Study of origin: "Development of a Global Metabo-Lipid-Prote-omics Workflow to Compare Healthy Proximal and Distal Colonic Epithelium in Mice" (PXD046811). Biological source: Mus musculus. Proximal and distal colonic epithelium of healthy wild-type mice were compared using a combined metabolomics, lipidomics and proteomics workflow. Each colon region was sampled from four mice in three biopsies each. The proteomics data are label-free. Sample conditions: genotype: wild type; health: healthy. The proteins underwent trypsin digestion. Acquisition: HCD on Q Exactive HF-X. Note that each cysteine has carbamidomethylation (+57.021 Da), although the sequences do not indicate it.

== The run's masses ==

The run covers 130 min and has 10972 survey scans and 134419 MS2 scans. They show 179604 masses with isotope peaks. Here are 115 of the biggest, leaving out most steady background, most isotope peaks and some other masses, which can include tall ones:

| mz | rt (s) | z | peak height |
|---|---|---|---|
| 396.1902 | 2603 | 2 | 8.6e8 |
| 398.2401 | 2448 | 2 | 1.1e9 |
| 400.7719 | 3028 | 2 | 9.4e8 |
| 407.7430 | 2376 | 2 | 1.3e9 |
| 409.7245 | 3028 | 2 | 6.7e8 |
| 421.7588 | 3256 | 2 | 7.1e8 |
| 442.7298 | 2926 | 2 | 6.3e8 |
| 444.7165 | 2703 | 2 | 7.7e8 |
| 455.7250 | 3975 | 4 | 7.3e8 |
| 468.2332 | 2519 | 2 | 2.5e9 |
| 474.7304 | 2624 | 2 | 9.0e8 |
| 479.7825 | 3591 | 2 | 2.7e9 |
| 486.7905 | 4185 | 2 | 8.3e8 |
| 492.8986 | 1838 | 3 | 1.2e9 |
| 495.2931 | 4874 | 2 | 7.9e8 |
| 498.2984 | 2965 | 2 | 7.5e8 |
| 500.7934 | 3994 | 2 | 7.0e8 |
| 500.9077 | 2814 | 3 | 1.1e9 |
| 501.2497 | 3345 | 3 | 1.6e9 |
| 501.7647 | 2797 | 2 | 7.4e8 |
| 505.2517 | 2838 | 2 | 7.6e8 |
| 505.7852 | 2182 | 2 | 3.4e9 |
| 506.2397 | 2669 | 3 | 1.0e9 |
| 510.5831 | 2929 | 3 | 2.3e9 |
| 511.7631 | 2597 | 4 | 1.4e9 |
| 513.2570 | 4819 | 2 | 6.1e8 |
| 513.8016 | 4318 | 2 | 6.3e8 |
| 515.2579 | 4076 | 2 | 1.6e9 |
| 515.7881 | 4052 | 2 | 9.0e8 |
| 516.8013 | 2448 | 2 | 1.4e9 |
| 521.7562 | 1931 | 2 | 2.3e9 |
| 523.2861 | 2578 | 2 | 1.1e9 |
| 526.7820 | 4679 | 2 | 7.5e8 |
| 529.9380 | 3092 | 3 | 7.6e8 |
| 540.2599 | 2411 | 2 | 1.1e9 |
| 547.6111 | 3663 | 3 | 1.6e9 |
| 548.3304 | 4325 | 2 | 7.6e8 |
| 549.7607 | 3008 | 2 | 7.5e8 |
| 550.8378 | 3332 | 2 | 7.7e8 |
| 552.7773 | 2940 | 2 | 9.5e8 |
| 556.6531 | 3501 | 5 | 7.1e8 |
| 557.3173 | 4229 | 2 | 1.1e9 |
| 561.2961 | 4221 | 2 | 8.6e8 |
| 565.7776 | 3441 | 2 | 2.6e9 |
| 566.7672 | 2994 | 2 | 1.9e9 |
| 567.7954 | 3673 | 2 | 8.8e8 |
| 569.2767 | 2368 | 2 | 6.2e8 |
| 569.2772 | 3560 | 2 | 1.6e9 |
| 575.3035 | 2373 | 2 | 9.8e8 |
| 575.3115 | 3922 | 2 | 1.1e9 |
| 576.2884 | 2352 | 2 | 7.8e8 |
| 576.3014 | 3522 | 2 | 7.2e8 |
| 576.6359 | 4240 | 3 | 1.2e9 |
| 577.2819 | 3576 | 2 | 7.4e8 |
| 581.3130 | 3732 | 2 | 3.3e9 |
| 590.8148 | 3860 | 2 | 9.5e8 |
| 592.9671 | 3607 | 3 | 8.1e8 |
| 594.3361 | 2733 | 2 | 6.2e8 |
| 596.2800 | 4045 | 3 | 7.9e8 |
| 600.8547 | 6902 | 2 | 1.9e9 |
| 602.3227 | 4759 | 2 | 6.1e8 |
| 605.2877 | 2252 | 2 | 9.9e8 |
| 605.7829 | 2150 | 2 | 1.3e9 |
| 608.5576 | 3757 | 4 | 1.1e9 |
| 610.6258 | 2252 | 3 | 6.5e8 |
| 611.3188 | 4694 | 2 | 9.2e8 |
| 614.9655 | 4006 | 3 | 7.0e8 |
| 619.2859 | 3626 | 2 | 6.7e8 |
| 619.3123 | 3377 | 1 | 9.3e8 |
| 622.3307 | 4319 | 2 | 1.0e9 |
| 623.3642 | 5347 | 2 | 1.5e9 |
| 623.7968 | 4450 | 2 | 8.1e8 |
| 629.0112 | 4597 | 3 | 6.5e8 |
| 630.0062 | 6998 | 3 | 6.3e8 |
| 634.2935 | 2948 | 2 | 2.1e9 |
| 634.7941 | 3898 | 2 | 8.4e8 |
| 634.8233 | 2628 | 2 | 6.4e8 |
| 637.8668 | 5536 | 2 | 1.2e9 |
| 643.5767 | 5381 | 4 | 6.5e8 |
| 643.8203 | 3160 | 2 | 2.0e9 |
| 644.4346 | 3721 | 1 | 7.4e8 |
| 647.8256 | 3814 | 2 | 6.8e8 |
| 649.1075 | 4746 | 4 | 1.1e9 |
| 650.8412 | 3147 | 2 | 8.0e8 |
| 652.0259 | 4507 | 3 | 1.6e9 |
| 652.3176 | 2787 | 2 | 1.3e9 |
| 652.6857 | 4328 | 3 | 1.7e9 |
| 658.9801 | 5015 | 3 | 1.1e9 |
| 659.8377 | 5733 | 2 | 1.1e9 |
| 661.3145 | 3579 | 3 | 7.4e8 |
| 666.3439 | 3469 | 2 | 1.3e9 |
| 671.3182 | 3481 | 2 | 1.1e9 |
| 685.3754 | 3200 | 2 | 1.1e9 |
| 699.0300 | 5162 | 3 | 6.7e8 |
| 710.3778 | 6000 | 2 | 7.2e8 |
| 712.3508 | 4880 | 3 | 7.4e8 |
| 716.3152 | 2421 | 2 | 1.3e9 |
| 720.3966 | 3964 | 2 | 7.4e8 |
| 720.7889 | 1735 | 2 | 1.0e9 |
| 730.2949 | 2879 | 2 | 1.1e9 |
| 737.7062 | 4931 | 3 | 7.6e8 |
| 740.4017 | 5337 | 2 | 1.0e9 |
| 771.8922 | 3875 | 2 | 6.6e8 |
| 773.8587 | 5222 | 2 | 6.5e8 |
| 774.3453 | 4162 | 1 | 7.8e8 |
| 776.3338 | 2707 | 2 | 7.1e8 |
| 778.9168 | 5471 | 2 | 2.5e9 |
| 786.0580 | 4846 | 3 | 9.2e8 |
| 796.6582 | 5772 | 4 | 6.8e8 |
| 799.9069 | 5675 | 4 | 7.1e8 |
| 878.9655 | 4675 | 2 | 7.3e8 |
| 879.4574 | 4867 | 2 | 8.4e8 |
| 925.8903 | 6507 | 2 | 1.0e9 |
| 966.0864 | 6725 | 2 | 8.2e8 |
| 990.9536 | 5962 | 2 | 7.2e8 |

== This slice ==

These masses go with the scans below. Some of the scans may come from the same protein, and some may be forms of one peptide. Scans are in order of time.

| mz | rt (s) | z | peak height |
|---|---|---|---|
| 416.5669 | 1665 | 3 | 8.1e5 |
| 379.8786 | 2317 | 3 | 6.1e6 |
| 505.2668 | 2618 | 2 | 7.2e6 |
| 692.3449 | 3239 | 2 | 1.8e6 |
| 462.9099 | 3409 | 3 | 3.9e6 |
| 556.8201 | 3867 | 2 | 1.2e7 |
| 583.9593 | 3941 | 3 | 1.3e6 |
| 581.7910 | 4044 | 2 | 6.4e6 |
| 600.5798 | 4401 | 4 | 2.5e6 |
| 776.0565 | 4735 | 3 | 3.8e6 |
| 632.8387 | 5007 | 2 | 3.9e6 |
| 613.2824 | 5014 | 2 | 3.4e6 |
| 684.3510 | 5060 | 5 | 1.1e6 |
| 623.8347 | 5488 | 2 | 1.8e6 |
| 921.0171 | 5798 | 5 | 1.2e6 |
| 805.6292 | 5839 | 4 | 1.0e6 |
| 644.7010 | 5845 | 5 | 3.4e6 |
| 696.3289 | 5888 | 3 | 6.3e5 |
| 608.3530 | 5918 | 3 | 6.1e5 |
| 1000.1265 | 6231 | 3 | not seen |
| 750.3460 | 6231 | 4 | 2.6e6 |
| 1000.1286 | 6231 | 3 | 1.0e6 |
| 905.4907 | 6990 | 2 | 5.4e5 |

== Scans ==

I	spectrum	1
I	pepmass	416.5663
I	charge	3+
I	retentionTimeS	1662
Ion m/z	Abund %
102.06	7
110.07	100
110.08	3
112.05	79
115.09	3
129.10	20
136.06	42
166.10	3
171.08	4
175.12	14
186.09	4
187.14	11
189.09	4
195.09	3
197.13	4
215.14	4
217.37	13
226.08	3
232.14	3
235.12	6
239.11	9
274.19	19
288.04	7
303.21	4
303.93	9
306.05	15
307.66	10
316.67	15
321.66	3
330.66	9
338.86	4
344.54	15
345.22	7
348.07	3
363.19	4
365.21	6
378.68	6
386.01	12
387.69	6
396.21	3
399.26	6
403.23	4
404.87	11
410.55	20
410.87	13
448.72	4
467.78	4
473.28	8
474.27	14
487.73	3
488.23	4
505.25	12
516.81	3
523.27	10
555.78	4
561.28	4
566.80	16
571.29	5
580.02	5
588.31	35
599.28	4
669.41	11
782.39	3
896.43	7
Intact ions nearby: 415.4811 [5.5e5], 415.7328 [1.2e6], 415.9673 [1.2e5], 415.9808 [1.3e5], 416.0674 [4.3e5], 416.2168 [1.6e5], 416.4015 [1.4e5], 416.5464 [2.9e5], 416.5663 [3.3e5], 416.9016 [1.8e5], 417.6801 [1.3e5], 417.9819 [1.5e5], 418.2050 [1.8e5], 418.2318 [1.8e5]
Matched peaks: 102.06 [a1]; 110.07 [immonium H]; 175.12 [y1]; 189.09 [a2]; 232.14 [y2]; 344.54 [y9+++]; 345.22 [y3]; 399.26 [y7++]; 467.78 [y8++]; 473.28 [y4]; 561.28 [b5-H2O]; 669.41 [y6]
ID: ESPHKPVQLGR - near certain, 99%
Protein: Complement C5 (C5, P06684)

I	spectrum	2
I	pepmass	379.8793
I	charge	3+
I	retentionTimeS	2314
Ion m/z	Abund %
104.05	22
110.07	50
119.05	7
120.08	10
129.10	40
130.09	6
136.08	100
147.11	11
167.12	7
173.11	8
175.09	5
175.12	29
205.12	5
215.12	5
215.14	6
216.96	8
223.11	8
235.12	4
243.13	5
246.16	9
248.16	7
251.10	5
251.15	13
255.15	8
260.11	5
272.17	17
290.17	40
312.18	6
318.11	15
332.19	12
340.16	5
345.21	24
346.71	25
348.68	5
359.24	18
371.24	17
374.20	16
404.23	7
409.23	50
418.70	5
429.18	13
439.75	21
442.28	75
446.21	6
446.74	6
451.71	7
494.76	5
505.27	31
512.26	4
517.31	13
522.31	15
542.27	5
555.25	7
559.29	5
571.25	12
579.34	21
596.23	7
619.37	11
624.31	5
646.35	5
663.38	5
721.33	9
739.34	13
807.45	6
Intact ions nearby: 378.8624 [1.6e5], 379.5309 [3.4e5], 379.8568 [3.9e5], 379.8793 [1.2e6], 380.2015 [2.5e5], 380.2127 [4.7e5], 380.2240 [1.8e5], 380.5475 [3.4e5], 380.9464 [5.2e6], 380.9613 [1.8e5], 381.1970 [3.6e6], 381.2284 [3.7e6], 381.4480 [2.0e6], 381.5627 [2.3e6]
Matched peaks: 104.05 [immonium M]; 110.07 [immonium H]; 175.12 [y1]; 251.15 [int(LH)]; 255.15 [y2-NH3]; 272.17 [y2]; 290.17 [y5++]; 318.11 [int(MAD)]; 340.16 [b6-NH3++]; 346.71 [y6++]; 348.68 [b6++]; 371.24 [y3]; 374.20 [p-NH3+++]; 404.23 [y7++]; 429.18 [b4-NH3]; 439.75 [y8++]; 442.28 [y4]; 446.21 [b4]; 505.27 [y9++]; 542.27 [b5-NH3]; 559.29 [b5]; 579.34 [y5]; 807.45 [y7]
ID: KMADLHAVPR - near certain, 99%
Protein: Dihydropyrimidinase-related protein 3 (Dpysl3, Q62188)

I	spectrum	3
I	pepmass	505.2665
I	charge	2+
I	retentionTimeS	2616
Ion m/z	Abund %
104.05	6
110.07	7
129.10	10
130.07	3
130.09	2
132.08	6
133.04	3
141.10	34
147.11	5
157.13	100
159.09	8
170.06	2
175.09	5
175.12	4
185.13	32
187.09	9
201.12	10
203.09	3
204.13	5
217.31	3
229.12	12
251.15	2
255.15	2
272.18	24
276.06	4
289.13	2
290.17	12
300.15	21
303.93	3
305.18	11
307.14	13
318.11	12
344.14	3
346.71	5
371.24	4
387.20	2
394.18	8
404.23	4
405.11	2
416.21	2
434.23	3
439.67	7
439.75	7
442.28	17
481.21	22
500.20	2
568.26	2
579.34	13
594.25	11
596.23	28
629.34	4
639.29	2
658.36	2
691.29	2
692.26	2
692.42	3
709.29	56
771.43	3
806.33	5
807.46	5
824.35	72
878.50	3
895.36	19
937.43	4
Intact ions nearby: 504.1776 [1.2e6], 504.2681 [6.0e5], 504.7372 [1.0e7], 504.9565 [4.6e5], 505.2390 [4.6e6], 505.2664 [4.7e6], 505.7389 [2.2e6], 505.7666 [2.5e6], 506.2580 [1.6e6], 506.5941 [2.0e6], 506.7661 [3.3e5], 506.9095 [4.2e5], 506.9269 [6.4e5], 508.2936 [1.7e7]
Against scan 2, the neutral mass is about 128.10 Da lighter. The peaks in common include that scan's y2, y3, y4, y5, y5++, y6++, y7++ and y8++. Shifted by that mass: scan 2's b4 to 318.11 (b3 here).
Matched peaks: 104.05 [immonium M]; 110.07 [immonium H]; 175.09 [a2]; 175.12 [y1]; 203.09 [b2]; 255.15 [y2-NH3]; 272.18 [y2]; 290.17 [y5++]; 318.11 [b3]; 346.71 [y6++]; 371.24 [y3]; 404.23 [y7++]; 439.75 [y8++]; 442.28 [y4]; 568.26 [b5]; 579.34 [y5]; 639.29 [b6]; 692.42 [y6]
ID: MADLHAVPR - near certain, 99%
Protein: Dihydropyrimidinase-related protein 3 (Dpysl3, Q62188)
Probable second peptide in the scan: ALDLDSSCK, 2+, precursor 504.74. Ions: 147.11 [y1]; 185.13 [b2]; 300.15 [b3]; 307.14 [y2]; 394.18 [y3]; 481.21 [y4]; 596.23 [y5]; 824.35 [y7]; 937.43 [y8]

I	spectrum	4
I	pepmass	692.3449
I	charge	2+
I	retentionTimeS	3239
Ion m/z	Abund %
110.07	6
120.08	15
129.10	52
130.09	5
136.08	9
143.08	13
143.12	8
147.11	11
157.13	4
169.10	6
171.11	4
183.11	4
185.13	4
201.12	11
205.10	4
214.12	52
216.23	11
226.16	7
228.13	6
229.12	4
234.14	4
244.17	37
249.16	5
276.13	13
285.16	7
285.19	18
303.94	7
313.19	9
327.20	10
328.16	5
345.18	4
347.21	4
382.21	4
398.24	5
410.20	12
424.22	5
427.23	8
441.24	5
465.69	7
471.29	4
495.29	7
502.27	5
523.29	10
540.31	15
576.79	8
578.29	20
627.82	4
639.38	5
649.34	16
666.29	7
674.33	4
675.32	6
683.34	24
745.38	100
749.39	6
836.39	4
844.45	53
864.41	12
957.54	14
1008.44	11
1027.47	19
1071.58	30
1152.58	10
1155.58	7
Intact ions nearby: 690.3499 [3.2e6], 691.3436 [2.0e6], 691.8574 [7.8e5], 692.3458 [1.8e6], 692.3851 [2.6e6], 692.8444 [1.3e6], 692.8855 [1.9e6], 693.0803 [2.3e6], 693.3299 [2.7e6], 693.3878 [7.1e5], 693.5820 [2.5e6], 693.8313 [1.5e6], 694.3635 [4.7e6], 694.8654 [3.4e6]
Matched peaks: 129.10 [y1-H2O]; 130.09 [y1-NH3]; 136.08 [immonium Y]; 147.11 [y1]; 201.12 [a2]; 226.16 [y2-H2O]; 229.12 [b2]; 244.17 [y2]; 471.29 [y4]; 502.27 [b4-H2O]; 578.29 [y9++]; 627.82 [y10++]; 683.34 [p-H2O++]; 749.39 [y6]; 864.41 [y7]; 1027.47 [y8]; 1155.58 [y9]
ID: EVKYDYDNLPK - near certain, 99%
Protein: Polypeptide N-acetylgalactosaminyltransferase 12 (Galnt12, Q8BGT9)

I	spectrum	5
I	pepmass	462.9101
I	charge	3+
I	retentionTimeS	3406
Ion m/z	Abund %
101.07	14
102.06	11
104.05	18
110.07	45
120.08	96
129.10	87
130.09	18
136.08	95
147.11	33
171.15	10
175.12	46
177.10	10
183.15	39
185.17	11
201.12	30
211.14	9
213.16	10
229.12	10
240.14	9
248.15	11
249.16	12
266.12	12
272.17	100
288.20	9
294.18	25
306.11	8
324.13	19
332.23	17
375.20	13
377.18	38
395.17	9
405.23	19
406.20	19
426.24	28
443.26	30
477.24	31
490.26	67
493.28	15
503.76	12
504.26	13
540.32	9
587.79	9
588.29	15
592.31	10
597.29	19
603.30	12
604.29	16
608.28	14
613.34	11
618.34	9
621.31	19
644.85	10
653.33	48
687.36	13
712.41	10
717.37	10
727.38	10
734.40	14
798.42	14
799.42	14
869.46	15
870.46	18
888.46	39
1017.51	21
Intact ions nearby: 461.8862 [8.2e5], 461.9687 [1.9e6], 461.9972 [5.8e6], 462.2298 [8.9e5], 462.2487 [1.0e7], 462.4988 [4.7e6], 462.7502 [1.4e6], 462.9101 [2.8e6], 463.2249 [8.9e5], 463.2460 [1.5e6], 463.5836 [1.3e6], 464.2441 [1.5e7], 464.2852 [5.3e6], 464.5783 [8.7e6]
Matched peaks: 101.07 [a1]; 110.07 [immonium H]; 136.08 [immonium Y]; 175.12 [y1]; 266.12 [b2]; 377.18 [y3]; 490.26 [y4]; 603.30 [b5-H2O]; 604.29 [b5-NH3]; 621.31 [b5]; 653.33 [y5]; 717.37 [b6-NH3]; 734.40 [b6]
ID: QHQINIYLSDR - near certain, 99%
Protein: Polypeptide N-acetylgalactosaminyltransferase 12 (Galnt12, Q8BGT9)

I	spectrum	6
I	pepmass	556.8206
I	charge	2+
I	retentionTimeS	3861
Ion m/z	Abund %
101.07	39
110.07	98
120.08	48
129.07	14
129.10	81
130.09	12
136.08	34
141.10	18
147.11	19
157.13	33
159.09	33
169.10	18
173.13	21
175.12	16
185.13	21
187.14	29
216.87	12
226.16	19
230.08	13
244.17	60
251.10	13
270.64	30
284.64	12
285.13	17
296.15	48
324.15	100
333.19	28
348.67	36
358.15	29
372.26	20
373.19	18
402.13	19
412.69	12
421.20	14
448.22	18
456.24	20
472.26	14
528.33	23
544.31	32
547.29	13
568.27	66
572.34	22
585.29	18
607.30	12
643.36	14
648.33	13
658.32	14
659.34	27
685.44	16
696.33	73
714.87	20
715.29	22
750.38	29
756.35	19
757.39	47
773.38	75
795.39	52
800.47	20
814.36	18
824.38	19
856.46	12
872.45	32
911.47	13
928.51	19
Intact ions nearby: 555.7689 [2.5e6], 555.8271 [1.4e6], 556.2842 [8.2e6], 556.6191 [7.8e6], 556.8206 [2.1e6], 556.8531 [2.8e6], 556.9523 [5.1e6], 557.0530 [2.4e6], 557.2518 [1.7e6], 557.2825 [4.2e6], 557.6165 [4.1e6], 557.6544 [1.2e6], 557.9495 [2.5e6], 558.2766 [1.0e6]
Matched peaks: 101.07 [immonium Q]; 129.10 [y1-H2O]; 130.09 [y1-NH3]; 147.11 [y1]; 157.13 [a2]; 185.13 [b2]; 226.16 [y2-H2O]; 244.17 [y2]; 572.34 [y5]; 928.51 [y8]
ID: LANELSQLPK - very likely, 90%
Protein: Polypeptide N-acetylgalactosaminyltransferase 12 (Galnt12, Q8BGT9)
Probable second peptide in the scan: HWPFQVVNDGDKPK, 3+, precursor 556.28. Ions: 324.15 [b2]; 372.26 [y3]; 421.20 [b3]; 544.31 [y5]; 568.27 [b4]; 659.34 [y6]; 696.33 [b5]; 773.38 [y7]; 795.39 [b6]; 872.45 [y8]

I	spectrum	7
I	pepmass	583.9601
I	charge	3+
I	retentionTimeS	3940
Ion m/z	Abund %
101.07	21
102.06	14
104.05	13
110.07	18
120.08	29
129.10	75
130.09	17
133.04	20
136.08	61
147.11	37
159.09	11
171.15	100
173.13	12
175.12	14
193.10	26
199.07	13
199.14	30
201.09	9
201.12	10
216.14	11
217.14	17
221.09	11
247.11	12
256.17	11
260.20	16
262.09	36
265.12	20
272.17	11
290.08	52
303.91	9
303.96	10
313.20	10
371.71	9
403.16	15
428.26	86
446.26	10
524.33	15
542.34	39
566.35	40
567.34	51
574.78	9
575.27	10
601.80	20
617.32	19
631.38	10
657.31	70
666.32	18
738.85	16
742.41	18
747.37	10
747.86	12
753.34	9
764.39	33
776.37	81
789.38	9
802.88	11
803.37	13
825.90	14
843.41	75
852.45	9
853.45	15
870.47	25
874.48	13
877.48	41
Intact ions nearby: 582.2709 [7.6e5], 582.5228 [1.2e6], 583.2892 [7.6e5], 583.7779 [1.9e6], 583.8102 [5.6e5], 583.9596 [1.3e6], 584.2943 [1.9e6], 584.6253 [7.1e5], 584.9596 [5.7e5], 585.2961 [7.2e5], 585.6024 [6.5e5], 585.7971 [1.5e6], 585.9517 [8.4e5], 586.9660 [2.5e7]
Matched peaks: 102.06 [immonium E]; 120.08 [immonium F]; 136.08 [immonium Y]; 171.15 [a2]; 175.12 [y1]; 199.14 [b2]; 256.17 [b3]; 601.80 [y10++]; 657.31 [y11-H2O++]; 666.32 [y11++]; 738.85 [y12-H2O++]; 776.37 [y13++]; 825.90 [y14++]; 843.41 [y6]
ID: VVGYEGSSKPFFYNR - near certain, 99%
Protein: Intermembrane lipid transfer protein VPS13C (Vps13c, Q8BX70)
Probable second peptide in the scan: CELFDQNLK, 2+, precursor 583.78. Ions: 147.11 [y1]; 260.20 [y2]; 290.08 [b2]; 403.16 [b3]; 617.32 [y5]; 764.39 [y6]; 877.48 [y7]

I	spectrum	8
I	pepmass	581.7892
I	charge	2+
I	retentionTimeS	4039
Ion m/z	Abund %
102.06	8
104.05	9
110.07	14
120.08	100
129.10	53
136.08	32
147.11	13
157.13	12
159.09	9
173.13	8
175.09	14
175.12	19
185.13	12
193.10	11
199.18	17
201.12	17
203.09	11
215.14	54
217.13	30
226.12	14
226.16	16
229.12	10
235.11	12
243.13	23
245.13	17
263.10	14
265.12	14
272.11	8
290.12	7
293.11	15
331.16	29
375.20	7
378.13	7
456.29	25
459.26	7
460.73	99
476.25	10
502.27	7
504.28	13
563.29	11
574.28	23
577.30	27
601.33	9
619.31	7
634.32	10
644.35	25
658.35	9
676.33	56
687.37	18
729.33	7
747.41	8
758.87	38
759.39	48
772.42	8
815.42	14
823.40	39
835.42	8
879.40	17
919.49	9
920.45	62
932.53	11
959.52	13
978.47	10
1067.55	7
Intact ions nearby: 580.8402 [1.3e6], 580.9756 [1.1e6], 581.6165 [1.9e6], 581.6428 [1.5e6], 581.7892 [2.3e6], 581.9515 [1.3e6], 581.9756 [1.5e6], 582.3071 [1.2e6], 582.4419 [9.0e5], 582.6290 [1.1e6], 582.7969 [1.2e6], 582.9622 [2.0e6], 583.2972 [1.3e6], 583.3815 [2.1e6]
Matched peaks: 102.06 [immonium E]; 120.08 [immonium F]; 175.12 [y1]; 215.14 [a2]; 243.13 [b2]; 460.73 [y8++]; 504.28 [y4]; 619.31 [y5]; 676.33 [y6]; 823.40 [y7]; 920.45 [y8]
ID: LEPFGDVTER - near certain, 99%
Protein: Polypeptide N-acetylgalactosaminyltransferase 12 (Galnt12, Q8BGT9)

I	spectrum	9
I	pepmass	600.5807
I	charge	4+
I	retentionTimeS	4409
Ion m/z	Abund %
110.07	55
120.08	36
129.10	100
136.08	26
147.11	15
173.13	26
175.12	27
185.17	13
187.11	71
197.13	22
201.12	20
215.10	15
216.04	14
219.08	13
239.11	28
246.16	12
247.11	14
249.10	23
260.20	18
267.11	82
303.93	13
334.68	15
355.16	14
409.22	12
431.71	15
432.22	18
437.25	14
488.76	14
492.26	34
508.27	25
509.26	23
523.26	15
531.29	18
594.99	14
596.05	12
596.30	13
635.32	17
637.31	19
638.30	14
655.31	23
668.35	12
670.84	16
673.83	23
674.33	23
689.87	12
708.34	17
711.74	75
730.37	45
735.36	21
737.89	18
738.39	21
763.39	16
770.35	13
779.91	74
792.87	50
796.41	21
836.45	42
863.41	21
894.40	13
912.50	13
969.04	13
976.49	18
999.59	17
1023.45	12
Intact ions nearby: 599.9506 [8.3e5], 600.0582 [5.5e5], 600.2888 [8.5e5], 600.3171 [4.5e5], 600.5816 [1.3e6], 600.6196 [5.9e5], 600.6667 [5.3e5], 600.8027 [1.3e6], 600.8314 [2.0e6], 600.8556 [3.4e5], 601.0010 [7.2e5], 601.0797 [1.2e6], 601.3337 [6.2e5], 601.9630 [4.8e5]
Matched peaks: 110.07 [immonium H]; 175.12 [y1]; 239.11 [a2]; 249.10 [b2-H2O]; 267.11 [b2]; 334.68 [y6++]; 355.16 [int(PADA)]; 531.29 [y5]; 668.35 [y6]; 711.74 [y21+++]; 796.41 [y8]; 912.50 [y18++]; 969.04 [y19++]
ID: HEPVLPRPPLPADALGAHGEAVR - very likely, 90%
Protein: Polypeptide N-acetylgalactosaminyltransferase 12 (Galnt12, Q8BGT9)

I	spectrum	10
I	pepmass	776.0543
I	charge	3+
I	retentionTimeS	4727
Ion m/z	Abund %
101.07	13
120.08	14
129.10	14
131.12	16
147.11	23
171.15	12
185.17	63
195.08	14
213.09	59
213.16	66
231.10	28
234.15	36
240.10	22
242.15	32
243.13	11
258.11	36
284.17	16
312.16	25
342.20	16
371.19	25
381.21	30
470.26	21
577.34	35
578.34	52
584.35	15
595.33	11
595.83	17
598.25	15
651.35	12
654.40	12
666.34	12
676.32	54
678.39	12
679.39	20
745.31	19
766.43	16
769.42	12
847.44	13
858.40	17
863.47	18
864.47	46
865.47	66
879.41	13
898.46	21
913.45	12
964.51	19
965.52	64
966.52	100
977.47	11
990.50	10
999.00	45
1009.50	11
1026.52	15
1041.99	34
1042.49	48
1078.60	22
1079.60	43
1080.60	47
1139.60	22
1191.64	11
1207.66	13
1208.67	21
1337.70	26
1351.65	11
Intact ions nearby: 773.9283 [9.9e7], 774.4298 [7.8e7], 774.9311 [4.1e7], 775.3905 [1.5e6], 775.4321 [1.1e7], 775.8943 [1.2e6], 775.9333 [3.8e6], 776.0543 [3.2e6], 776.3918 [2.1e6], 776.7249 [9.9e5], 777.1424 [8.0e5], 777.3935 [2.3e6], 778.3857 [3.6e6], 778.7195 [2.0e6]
Matched peaks: 101.07 [immonium Q]; 120.08 [immonium F]; 129.10 [y1-H2O]; 147.11 [y1]; 213.09 [b2-H2O]; 231.10 [b2]; 284.17 [y2]; 312.16 [b3-H2O]; 654.40 [y6]; 666.34 [y17+++]; 769.42 [y7]; 898.46 [y8]; 990.50 [y17-NH3++]; 999.00 [y17++]; 1009.50 [y9-NH3]; 1026.52 [y9]; 1139.60 [y10]
ID: ETVPENQEFILQEDGTLVHK - very likely, 90%
Protein: Polypeptide N-acetylgalactosaminyltransferase 12 (Galnt12, Q8BGT9)

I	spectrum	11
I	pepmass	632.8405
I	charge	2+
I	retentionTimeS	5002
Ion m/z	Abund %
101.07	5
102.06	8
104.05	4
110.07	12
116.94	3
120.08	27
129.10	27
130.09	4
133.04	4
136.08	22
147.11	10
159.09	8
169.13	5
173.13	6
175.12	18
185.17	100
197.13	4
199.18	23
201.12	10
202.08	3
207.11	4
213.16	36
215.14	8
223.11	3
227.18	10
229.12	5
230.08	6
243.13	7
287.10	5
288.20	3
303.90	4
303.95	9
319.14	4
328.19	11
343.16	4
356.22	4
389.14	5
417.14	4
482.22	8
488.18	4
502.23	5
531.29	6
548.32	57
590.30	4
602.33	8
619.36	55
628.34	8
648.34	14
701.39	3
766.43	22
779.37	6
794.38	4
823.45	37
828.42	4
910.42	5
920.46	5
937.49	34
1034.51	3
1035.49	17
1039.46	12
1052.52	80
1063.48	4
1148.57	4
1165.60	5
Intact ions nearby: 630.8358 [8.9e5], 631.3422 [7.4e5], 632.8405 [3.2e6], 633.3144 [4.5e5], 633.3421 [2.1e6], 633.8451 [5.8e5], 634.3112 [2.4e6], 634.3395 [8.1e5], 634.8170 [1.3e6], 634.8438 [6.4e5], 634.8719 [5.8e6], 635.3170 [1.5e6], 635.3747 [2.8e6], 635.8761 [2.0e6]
Matched peaks: 120.08 [immonium F]; 136.08 [immonium Y]; 175.12 [y1]; 185.17 [a2]; 201.12 [int(LD-CO)]; 202.08 [int(DN-CO)]; 213.16 [b2]; 229.12 [int(LD)]; 230.08 [int(DN)]; 287.10 [int(DNG)]; 288.20 [y2]; 319.14 [int(NGF)]; 328.19 [b3]; 343.16 [int(LDN)]; 482.22 [b5-NH3]; 531.29 [y4-NH3]; 548.32 [y4]; 602.33 [y5-NH3]; 619.36 [y5]; 766.43 [y6]; 823.45 [y7]; 920.46 [y8-NH3]; 937.49 [y8]; 1034.51 [y9-H2O]; 1035.49 [y9-NH3]; 1052.52 [y9]; 1148.57 [y10-NH3]; 1165.60 [y10]
ID: VLDNGFAPYLR - near certain, 99%
Protein: Polypeptide N-acetylgalactosaminyltransferase 12 (Galnt12, Q8BGT9)
Probable second peptide in the scan: IIEMMPEFQK, 2+, precursor 633.31. Ions: 147.11 [y1]; 227.18 [b2]; 356.22 [b3]; 648.34 [y5]; 779.37 [y6]; 910.42 [y7]; 1039.46 [y8]

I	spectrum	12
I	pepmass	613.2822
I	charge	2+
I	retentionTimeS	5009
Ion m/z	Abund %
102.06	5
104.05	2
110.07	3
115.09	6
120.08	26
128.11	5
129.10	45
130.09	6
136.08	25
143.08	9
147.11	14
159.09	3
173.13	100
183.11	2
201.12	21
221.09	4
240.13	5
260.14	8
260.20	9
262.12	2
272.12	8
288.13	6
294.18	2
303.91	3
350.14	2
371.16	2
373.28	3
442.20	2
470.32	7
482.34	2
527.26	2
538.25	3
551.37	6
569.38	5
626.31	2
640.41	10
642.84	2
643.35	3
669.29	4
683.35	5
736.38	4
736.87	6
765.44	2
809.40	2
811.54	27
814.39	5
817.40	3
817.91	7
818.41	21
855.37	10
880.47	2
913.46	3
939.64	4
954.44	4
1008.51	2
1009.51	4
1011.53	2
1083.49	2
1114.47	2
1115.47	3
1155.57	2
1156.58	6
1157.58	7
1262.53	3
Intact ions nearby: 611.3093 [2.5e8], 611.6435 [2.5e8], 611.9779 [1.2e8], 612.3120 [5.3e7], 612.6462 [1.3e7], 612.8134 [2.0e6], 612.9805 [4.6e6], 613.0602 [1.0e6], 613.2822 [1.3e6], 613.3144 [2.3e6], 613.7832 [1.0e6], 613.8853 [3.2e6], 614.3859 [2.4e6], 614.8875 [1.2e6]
Matched peaks: 102.06 [immonium E]; 104.05 [immonium M]; 115.09 [a2]; 120.08 [immonium F]; 129.10 [y1-H2O]; 130.09 [y1-NH3]; 143.08 [b2]; 147.11 [y1]; 159.09 [immonium W]; 272.12 [b3]; 294.18 [y2]; 538.25 [y4]; 669.29 [y5]; 855.37 [y6]; 954.44 [y7]; 1083.49 [y8]
ID: AAEVWMDEFK - near certain, 99%
Protein: Polypeptide N-acetylgalactosaminyltransferase 12 (Galnt12, Q8BGT9)

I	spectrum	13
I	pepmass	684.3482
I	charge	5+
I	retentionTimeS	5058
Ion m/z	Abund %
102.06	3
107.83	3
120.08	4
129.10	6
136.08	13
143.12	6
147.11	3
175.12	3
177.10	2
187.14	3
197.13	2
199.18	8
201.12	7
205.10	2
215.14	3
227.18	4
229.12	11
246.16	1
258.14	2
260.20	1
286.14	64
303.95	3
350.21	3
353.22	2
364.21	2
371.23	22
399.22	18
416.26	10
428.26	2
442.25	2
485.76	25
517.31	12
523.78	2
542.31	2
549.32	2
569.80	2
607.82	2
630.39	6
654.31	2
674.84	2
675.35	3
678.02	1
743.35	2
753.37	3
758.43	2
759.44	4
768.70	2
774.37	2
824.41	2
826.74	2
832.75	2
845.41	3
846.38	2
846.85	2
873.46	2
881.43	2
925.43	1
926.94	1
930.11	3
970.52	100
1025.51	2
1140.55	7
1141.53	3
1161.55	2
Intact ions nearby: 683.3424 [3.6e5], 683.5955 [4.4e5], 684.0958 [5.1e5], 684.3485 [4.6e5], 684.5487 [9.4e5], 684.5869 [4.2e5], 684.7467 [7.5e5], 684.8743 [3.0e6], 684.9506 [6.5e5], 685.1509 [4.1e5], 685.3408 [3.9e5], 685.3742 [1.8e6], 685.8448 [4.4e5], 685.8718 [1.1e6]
Matched peaks: 102.06 [immonium E]; 120.08 [immonium F]; 136.08 [immonium Y]; 175.12 [y1]; 246.16 [y2]; 364.21 [b7++]; 416.26 [y4]; 442.25 [b9++]; 517.31 [y5]; 549.32 [b11++]; 630.39 [y6]; 759.44 [y7]; 774.37 [y20+++]; 832.75 [b23+++]; 930.11 [b25+++]
ID: AKKDNVAGVTLPVFEHYHEGTDSYELTGLAR - very likely, 90%
Protein: V-type proton ATPase subunit D (Atp6v1d, P57746)

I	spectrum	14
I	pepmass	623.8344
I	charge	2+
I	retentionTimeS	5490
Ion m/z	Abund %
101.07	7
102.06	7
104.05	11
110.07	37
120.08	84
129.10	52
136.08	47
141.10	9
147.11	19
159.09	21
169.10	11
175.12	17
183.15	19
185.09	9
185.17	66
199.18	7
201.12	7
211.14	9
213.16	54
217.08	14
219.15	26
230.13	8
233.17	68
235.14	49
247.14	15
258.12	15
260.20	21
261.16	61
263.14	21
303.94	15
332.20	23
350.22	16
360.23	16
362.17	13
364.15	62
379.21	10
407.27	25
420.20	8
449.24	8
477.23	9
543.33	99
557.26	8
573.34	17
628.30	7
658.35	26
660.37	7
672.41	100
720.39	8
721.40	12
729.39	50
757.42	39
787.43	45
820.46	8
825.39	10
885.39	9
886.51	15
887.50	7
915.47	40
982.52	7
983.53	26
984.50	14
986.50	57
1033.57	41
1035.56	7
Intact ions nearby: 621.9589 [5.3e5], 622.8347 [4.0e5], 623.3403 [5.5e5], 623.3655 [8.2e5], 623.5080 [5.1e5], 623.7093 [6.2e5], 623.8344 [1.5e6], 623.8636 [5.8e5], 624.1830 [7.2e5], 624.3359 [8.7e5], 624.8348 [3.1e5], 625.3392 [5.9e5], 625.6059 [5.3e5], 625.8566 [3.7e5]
Matched peaks: 120.08 [immonium F]; 159.09 [immonium W]; 175.12 [y1]; 233.17 [a2]; 261.16 [b2]; 332.20 [b3]; 543.33 [y5]; 658.35 [y6]; 729.39 [y7]; 915.47 [y8]; 986.50 [y9]
ID: LFAWADPTGIR - near certain, 99%
Protein: Intermembrane lipid transfer protein VPS13C (Vps13c, Q8BX70)
Probable second peptide in the scan: IVFVDPSLTVR, 2+, precursor 623.36. Ions: 213.16 [b2]; 360.23 [b3]; 672.41 [y6]; 787.43 [y7]; 1033.57 [y9]

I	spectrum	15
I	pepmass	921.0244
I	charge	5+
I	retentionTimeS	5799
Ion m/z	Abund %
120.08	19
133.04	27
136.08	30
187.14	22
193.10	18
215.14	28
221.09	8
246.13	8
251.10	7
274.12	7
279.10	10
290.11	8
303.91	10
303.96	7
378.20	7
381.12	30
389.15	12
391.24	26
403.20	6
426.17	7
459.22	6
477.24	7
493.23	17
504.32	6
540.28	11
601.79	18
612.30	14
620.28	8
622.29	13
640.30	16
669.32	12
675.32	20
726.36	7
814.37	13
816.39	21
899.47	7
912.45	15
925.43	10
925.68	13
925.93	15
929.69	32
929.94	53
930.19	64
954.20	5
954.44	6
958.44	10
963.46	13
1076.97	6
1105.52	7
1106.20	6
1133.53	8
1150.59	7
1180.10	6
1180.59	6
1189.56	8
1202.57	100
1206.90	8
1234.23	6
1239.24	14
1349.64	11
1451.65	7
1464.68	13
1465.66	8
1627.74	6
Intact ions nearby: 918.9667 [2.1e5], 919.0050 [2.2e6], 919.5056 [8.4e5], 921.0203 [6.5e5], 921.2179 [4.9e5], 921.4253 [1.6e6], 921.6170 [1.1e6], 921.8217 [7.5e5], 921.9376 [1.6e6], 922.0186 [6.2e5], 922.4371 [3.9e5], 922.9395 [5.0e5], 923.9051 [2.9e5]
Matched peaks: 120.08 [immonium F]; 133.04 [immonium C(cam)]; 136.08 [immonium Y]; 193.10 [a2]; 221.09 [b2]; 381.12 [b3]; 389.15 [int(CLD)]; 540.28 [y4]; 669.32 [y5]; 816.39 [y6]; 963.46 [y7]; 1189.56 [y19++]; 1206.90 [y30+++]; 1239.24 [y31+++]; 1464.68 [y24++]
ID: GYCLDYNPPNENHVEGHQVLLYLCHGMGQNQFFEYTTR - very likely, 90%
Protein: Polypeptide N-acetylgalactosaminyltransferase 12 (Galnt12, Q8BGT9)
Probable second peptide in the scan: TLYDFPGNDAEDLPFK, 2+, precursor 921.43. Ions: 215.14 [b2]; 378.20 [b3]; 391.24 [y3]; 493.23 [b4]; 504.32 [y4]; 640.30 [b5]; 1105.52 [y10]; 1202.57 [y11]; 1349.64 [y12]

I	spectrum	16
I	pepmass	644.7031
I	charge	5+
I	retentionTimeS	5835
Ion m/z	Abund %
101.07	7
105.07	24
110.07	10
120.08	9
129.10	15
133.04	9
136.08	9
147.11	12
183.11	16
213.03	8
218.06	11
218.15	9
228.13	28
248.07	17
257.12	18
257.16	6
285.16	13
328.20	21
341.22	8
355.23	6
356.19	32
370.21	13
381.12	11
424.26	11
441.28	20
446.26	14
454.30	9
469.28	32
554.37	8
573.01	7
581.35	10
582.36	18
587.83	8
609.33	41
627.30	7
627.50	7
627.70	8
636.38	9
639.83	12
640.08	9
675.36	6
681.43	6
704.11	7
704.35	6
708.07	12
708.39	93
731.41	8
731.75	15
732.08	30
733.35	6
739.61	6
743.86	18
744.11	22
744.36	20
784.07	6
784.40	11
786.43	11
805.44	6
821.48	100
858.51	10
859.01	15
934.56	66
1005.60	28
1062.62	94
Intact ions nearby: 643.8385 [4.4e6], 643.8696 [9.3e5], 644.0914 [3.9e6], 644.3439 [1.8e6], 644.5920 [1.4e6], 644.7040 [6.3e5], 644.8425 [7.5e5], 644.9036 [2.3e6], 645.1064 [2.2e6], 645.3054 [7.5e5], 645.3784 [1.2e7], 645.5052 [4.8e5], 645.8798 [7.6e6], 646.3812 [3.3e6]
Matched peaks: 101.07 [immonium Q]; 110.07 [immonium H]; 129.10 [y1-H2O]; 133.04 [immonium C(cam)]; 136.08 [immonium Y]; 147.11 [y1]; 248.07 [b2]; 627.30 [y26^5]; 627.50 [y26^5 isotope]; 627.70 [y26^5 2nd isotope]; 784.07 [y20+++]
ID: SCCDYALHVDITHWNDSVKQEVQSLSK - toss-up, 60%
Protein: Dihydropyrimidinase-related protein 3 (Dpysl3, Q62188), if the peptide is right
Probable second peptide in the scan: GAVGALLVYDIAK, 2+, precursor 645.38. Ions: 218.15 [y2]; 228.13 [b3]; 285.16 [b4]; 356.19 [b5]; 446.26 [y4]; 469.28 [b6]; 582.36 [b7]; 609.33 [y5]; 681.43 [b8]; 708.39 [y6]; 821.48 [y7]; 934.56 [y8]; 1005.60 [y9]; 1062.62 [y10]

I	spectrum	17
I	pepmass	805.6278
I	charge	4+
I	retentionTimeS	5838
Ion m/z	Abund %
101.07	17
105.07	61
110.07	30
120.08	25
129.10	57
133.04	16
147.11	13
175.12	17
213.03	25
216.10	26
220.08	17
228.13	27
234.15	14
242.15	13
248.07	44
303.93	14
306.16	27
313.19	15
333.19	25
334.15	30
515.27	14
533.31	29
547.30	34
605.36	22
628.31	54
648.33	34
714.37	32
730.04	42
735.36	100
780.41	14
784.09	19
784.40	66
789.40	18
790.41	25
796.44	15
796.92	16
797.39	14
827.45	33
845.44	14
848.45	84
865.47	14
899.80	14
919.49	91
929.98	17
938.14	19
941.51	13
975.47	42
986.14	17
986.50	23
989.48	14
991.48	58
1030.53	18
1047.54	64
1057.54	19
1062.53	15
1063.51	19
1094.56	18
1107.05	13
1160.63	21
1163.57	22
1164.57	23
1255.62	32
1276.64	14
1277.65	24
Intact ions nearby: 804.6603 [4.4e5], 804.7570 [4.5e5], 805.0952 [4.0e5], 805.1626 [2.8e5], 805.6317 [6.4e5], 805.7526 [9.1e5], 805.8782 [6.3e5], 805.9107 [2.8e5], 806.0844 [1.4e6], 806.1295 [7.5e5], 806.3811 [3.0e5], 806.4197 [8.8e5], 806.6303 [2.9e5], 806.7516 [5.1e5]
Matched peaks: 101.07 [immonium Q]; 110.07 [immonium H]; 129.10 [y1-H2O]; 133.04 [immonium C(cam)]; 147.11 [y1]; 220.08 [a2]; 234.15 [y2]; 248.07 [b2]; 845.44 [y22+++]; 899.80 [y23+++]; 938.14 [y24+++]; 991.48 [y25+++]; 1057.54 [y18++]; 1107.05 [y19++]
ID: SCCDYALHVDITHWNDSVKQEVQSLSK - very likely, 90%
Protein: Dihydropyrimidinase-related protein 3 (Dpysl3, Q62188)
Probable second peptide in the scan: KVEEEVINDQALQALSDSLGTR, 3+, precursor 805.75. Ions: 175.12 [y1]; 333.19 [y3]; 533.31 [y5]; 648.33 [y6]; 714.37 [b6]; 735.36 [y7]; 827.45 [b7]; 848.45 [y8]; 919.49 [y9]; 1047.54 [y10]; 1160.63 [y11]; 1255.62 [b11]

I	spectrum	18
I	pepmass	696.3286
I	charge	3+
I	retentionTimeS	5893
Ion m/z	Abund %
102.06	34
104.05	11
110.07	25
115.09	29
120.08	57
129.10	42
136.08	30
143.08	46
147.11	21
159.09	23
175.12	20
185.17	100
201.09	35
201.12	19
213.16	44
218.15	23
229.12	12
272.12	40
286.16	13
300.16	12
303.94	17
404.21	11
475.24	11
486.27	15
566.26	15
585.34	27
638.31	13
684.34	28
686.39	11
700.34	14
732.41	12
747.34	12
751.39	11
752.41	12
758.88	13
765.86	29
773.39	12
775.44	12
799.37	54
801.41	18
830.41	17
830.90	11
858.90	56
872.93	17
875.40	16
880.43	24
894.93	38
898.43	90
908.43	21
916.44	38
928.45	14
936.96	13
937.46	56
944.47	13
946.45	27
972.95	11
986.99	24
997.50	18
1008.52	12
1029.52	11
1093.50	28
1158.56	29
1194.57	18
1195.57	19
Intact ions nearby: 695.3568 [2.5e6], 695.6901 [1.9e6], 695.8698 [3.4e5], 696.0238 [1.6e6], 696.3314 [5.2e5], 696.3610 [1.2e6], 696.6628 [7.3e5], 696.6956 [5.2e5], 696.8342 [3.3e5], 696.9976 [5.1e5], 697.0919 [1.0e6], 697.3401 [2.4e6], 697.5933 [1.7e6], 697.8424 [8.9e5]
Against scan 12, this peptide measures about 861.41 Da heavier. Recurring here: that scan's b2 and b3. Moved by the same mass: scan 12's y1 to 1008.52 (y7 here).
Matched peaks: 102.06 [immonium E]; 104.05 [immonium M]; 110.07 [immonium H]; 115.09 [a2]; 120.08 [immonium F]; 136.08 [immonium Y]; 143.08 [b2]; 159.09 [immonium W]; 175.12 [y1]; 272.12 [b3]; 300.16 [int(AEV)]; 475.24 [y3]; 638.31 [y4]; 700.34 [y10++]; 751.39 [y5]; 765.86 [y11++]; 858.90 [y12++]; 880.43 [y6]; 908.43 [y13++]; 972.95 [y14++]; 1008.52 [y7]
ID: AAEVWMDEFKELYYHR - near certain, 99%
Protein: Polypeptide N-acetylgalactosaminyltransferase 12 (Galnt12, Q8BGT9)
Probable second peptide in the scan: SRLEVTDDLEKVCNEVVDTCLYK, 4+, precursor 697.09. Ions: 147.11 [y1]; 585.34 [b5]; 684.34 [y5]; 686.39 [b6]; 799.37 [y6]; 801.41 [b7]; 898.43 [y7]; 916.44 [b8]; 997.50 [y8]; 1029.52 [b9]; 1158.56 [b10]

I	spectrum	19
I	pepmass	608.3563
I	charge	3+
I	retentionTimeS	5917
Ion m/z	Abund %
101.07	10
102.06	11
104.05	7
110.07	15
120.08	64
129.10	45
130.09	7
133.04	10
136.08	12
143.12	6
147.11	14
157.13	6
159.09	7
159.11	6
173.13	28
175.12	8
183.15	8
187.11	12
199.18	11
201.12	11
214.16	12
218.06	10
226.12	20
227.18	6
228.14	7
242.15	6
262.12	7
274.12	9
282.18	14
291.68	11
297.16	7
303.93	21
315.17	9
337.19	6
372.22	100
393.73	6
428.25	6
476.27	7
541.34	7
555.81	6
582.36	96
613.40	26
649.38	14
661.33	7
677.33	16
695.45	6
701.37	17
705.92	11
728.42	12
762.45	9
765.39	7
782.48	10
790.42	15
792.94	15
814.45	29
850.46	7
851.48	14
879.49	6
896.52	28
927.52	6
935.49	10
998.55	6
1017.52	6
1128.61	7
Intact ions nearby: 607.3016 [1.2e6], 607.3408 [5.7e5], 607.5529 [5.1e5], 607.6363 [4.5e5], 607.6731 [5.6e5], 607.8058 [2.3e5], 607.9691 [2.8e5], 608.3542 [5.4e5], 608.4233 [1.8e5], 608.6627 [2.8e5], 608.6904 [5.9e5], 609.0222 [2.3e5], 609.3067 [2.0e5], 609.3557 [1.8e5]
Matched peaks: 101.07 [immonium Q]; 129.10 [y1-H2O]; 130.09 [y1-NH3]; 133.04 [immonium C(cam)]; 147.11 [y1]; 291.68 [y5++]; 315.17 [int(KDA)]; 372.22 [y3]; 428.25 [b4]; 541.34 [b5]; 555.81 [b10-H2O++]; 582.36 [y5]; 695.45 [y6]; 701.37 [b6]; 782.48 [y7]; 814.45 [b7]; 879.49 [y8-NH3]; 896.52 [y8]; 927.52 [b8]; 1128.61 [b10]
ID: IKDALCLINSIPLPQK - near certain, 99%
Protein: Intermembrane lipid transfer protein VPS13C (Vps13c, Q8BX70)

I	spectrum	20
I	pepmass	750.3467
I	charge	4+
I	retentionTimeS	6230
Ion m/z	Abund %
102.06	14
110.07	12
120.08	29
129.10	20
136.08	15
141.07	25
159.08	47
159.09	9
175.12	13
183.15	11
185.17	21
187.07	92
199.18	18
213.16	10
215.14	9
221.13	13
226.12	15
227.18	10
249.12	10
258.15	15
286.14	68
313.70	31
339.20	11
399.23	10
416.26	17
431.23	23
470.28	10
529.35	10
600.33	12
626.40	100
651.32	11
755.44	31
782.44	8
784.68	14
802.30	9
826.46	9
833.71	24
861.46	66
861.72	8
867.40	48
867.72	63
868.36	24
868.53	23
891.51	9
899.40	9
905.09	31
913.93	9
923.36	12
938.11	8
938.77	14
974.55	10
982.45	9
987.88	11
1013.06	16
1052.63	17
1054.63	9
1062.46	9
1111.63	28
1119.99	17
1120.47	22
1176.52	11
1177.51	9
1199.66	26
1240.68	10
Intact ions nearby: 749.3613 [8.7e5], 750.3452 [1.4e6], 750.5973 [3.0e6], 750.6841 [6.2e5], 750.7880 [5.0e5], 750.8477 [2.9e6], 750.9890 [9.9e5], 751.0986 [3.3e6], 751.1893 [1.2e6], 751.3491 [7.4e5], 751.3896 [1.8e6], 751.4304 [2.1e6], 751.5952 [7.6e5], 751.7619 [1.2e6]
Matched peaks: 102.06 [immonium E]; 110.07 [immonium H]; 120.08 [immonium F]; 159.08 [a2]; 159.09 [immonium W]; 175.12 [y1]; 185.17 [int(VL-CO)]; 187.07 [b2]; 213.16 [int(VL)]; 215.14 [int(LT)]; 221.13 [int(TF-CO)]; 249.12 [int(TF)]; 258.15 [a3]; 286.14 [b3]; 313.70 [y5++]; 399.23 [b4]; 416.26 [y3]; 529.35 [y4]; 626.40 [y5]; 755.44 [y6]; 784.68 [y18+++]; 833.71 [y19+++]; 861.72 [b21+++]; 867.40 [y20+++]; 868.53 [y7]; 899.40 [b22+++]; 905.09 [y21+++]; 913.93 [y14++]; 938.11 [y22+++]; 982.45 [y15++]; 1062.46 [y16++]; 1111.63 [y9]; 1119.99 [y17++]; 1176.52 [y18++]; 1240.68 [y10]
ID: GEVLTFLDCHCECHEGWLEPLLQR - near certain, 99%
Protein: Polypeptide N-acetylgalactosaminyltransferase 12 (Galnt12, Q8BGT9)
Probable second peptide in the scan: LLGWIQNKVPQLPITNFNR, 3+, precursor 751.10. Ions: 227.18 [b2]; 470.28 [b4]; 651.32 [y5]; 861.46 [y7]; 1052.63 [b9]; 1199.66 [y10]

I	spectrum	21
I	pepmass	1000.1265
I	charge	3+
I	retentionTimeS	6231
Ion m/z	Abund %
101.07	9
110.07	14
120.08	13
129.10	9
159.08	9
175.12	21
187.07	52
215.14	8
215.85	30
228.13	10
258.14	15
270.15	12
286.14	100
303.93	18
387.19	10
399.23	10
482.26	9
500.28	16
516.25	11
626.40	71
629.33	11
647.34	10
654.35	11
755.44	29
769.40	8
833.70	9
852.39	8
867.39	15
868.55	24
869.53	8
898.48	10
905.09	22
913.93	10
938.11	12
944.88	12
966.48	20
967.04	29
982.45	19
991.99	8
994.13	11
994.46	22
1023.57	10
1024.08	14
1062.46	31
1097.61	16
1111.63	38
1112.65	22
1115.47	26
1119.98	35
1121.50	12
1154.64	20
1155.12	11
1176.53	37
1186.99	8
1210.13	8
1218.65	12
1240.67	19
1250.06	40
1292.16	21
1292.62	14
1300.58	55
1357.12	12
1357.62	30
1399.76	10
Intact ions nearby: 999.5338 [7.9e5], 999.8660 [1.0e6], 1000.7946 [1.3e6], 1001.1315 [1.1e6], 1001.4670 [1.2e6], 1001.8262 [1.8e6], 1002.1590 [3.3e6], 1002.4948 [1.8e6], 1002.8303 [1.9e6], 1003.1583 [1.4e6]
The same neutral mass as scan 20, at another charge and at about the same time. Shared peaks include scan 20's y10, y14++, y15++, y16++, y17++, y18++, y21+++ and y22+++.
Matched peaks: 101.07 [immonium Q]; 110.07 [immonium H]; 120.08 [immonium F]; 159.08 [a2]; 175.12 [y1]; 187.07 [b2]; 215.14 [int(LT)]; 258.14 [a3]; 286.14 [b3]; 399.23 [b4]; 482.26 [b5-H2O]; 500.28 [b5]; 626.40 [y5]; 629.33 [b6-H2O]; 647.34 [b6]; 755.44 [y6]; 769.40 [y12++]; 905.09 [y21+++]; 913.93 [y14++]; 938.11 [y22+++]; 982.45 [y15++]; 994.13 [p-H2O+++]; 994.46 [p-NH3+++]; 1062.46 [y16++]; 1111.63 [y9]; 1119.98 [y17++]; 1176.53 [y18++]; 1186.99 [b19++]; 1240.67 [y10]; 1250.06 [y19++]; 1300.58 [y20++]; 1357.12 [y21++]; 1357.62 [y21++ isotope]
ID: GEVLTFLDCHCECHEGWLEPLLQR - near certain, 99%
Protein: Polypeptide N-acetylgalactosaminyltransferase 12 (Galnt12, Q8BGT9)

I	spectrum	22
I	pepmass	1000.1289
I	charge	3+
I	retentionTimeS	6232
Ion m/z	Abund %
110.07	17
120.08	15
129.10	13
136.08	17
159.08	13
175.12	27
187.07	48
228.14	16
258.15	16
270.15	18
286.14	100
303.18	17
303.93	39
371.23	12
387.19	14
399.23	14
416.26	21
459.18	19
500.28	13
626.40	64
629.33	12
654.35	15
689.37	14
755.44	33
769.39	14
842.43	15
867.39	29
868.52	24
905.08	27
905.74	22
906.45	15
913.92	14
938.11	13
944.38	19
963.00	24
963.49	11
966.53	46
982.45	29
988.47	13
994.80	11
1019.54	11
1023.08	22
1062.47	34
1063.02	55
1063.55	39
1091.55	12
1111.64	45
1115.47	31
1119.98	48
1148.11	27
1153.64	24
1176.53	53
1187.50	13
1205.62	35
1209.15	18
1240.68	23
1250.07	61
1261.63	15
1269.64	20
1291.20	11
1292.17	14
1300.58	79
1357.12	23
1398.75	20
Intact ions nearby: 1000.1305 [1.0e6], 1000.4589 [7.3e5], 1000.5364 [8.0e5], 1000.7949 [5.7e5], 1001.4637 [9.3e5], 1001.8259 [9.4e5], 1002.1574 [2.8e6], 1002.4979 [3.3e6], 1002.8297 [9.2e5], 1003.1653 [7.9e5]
The same neutral mass as scan 20, in a different charge state and at about the same time. Shared peaks include that scan's y10, y14++, y15++, y16++, y17++, y18++, y21+++ and y22+++.
Matched peaks: 110.07 [immonium H]; 120.08 [immonium F]; 159.08 [a2]; 175.12 [y1]; 187.07 [b2]; 258.15 [a3]; 286.14 [b3]; 303.18 [y2]; 371.23 [a4]; 399.23 [b4]; 416.26 [y3]; 500.28 [b5]; 626.40 [y5]; 629.33 [b6-H2O]; 689.37 [y11++]; 755.44 [y6]; 769.39 [y12++]; 868.52 [y7]; 905.08 [y21+++]; 913.92 [y14++]; 938.11 [y22+++]; 944.38 [b15++]; 982.45 [y15++]; 1062.47 [y16++]; 1111.64 [y9]; 1119.98 [y17++]; 1176.53 [y18++]; 1240.68 [y10]; 1250.07 [y19++]; 1300.58 [y20++]; 1357.12 [y21++]
ID: GEVLTFLDCHCECHEGWLEPLLQR - near certain, 99%
Protein: Polypeptide N-acetylgalactosaminyltransferase 12 (Galnt12, Q8BGT9)

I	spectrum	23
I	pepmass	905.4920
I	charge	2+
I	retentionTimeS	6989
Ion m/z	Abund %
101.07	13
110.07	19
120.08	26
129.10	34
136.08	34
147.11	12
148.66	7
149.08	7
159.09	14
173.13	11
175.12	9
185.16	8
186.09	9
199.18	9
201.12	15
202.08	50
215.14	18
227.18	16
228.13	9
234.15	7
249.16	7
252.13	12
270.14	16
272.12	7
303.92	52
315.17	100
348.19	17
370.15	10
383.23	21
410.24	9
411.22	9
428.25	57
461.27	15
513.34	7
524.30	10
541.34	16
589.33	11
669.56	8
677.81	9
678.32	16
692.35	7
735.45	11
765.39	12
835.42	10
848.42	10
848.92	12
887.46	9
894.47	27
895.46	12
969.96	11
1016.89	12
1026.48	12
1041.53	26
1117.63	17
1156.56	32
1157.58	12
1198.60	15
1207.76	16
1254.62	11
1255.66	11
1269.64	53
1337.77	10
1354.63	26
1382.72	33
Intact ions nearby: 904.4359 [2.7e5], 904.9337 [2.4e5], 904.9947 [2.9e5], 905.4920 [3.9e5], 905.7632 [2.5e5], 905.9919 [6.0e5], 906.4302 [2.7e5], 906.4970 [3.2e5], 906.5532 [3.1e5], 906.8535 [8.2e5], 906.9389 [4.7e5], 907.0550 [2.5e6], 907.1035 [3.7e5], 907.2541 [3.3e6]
Matched peaks: 101.07 [immonium Q]; 120.08 [immonium F]; 129.10 [y1-H2O]; 147.11 [y1]; 199.18 [int(LL-CO)]; 202.08 [b2]; 227.18 [int(LL)]; 228.13 [int(NL)]; 234.15 [y2]; 315.17 [b3]; 348.19 [y3]; 410.24 [b4-H2O]; 411.22 [b4-NH3]; 428.25 [b4]; 461.27 [y4]; 524.30 [b5-NH3]; 541.34 [b5]; 589.33 [y5]; 894.47 [y8]; 1041.53 [y9]; 1156.56 [y10]; 1269.64 [y11]; 1382.72 [y12]
ID: SNLLILDFGTFQLNSK - near certain, 99%
Protein: Intermembrane lipid transfer protein VPS13C (Vps13c, Q8BX70)

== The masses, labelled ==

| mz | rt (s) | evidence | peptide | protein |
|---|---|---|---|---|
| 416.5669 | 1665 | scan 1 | ESPHKPVQLGR | C5 |
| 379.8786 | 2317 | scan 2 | KMADLHAVPR | Dpysl3 |
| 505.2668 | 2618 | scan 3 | MADLHAVPR | Dpysl3 |
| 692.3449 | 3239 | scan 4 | EVKYDYDNLPK | Galnt12 |
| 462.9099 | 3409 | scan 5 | QHQINIYLSDR | Galnt12 |
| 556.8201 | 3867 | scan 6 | LANELSQLPK | Galnt12 |
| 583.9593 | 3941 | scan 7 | VVGYEGSSKPFFYNR | Vps13c |
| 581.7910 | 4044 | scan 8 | LEPFGDVTER | Galnt12 |
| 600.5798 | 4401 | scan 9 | HEPVLPRPPLPADALGAHGEAVR | Galnt12 |
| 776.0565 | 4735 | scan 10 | ETVPENQEFILQEDGTLVHK | Galnt12 |
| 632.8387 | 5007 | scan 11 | VLDNGFAPYLR | Galnt12 |
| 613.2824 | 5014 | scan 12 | AAEVWMDEFK | Galnt12 |
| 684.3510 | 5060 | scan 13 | AKKDNVAGVTLPVFEHYHEGTDSYELTGLAR | Atp6v1d |
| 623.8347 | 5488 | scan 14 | LFAWADPTGIR | Vps13c |
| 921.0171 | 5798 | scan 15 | GYCLDYNPPNENHVEGHQVLLYLCHGMGQNQFFEYTTR | Galnt12 |
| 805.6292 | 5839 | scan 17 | SCCDYALHVDITHWNDSVKQEVQSLSK | Dpysl3 |
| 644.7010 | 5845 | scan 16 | SCCDYALHVDITHWNDSVKQEVQSLSK (uncertain) | Dpysl3, if the peptide is right |
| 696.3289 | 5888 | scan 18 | AAEVWMDEFKELYYHR | Galnt12 |
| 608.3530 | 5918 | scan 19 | IKDALCLINSIPLPQK | Vps13c |
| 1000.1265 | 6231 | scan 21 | GEVLTFLDCHCECHEGWLEPLLQR | Galnt12 |
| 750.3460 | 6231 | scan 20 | GEVLTFLDCHCECHEGWLEPLLQR | Galnt12 |
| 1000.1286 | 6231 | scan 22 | GEVLTFLDCHCECHEGWLEPLLQR | Galnt12 |
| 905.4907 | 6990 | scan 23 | SNLLILDFGTFQLNSK | Vps13c |

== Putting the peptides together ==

- Scans 2, 3 and 17: 3 peptides of Dihydropyrimidinase-related protein 3 (Dpysl3, Q62188). These scans cover residues 131-157 and 487-496 of its 570 residues. Scan 16 may belong here too.
- Scans 4, 5, 6, 8, 9, 10, 11, 12, 15, 18, 20, 21 and 22: 11 peptides of Polypeptide N-acetylgalactosaminyltransferase 12 (Galnt12, Q8BGT9). These scans cover residues 56-78, 95-105, 122-132, 182-191, 216-239, 378-393, 399-408, 451-488, 518-537 and 549-559 of its 576 residues.
- Scans 7, 14, 19 and 23: 4 peptides of Intermembrane lipid transfer protein VPS13C (Vps13c, Q8BX70). These scans cover residues 710-725, 821-836, 2917-2931 and 3003-3013 of its 3748 residues.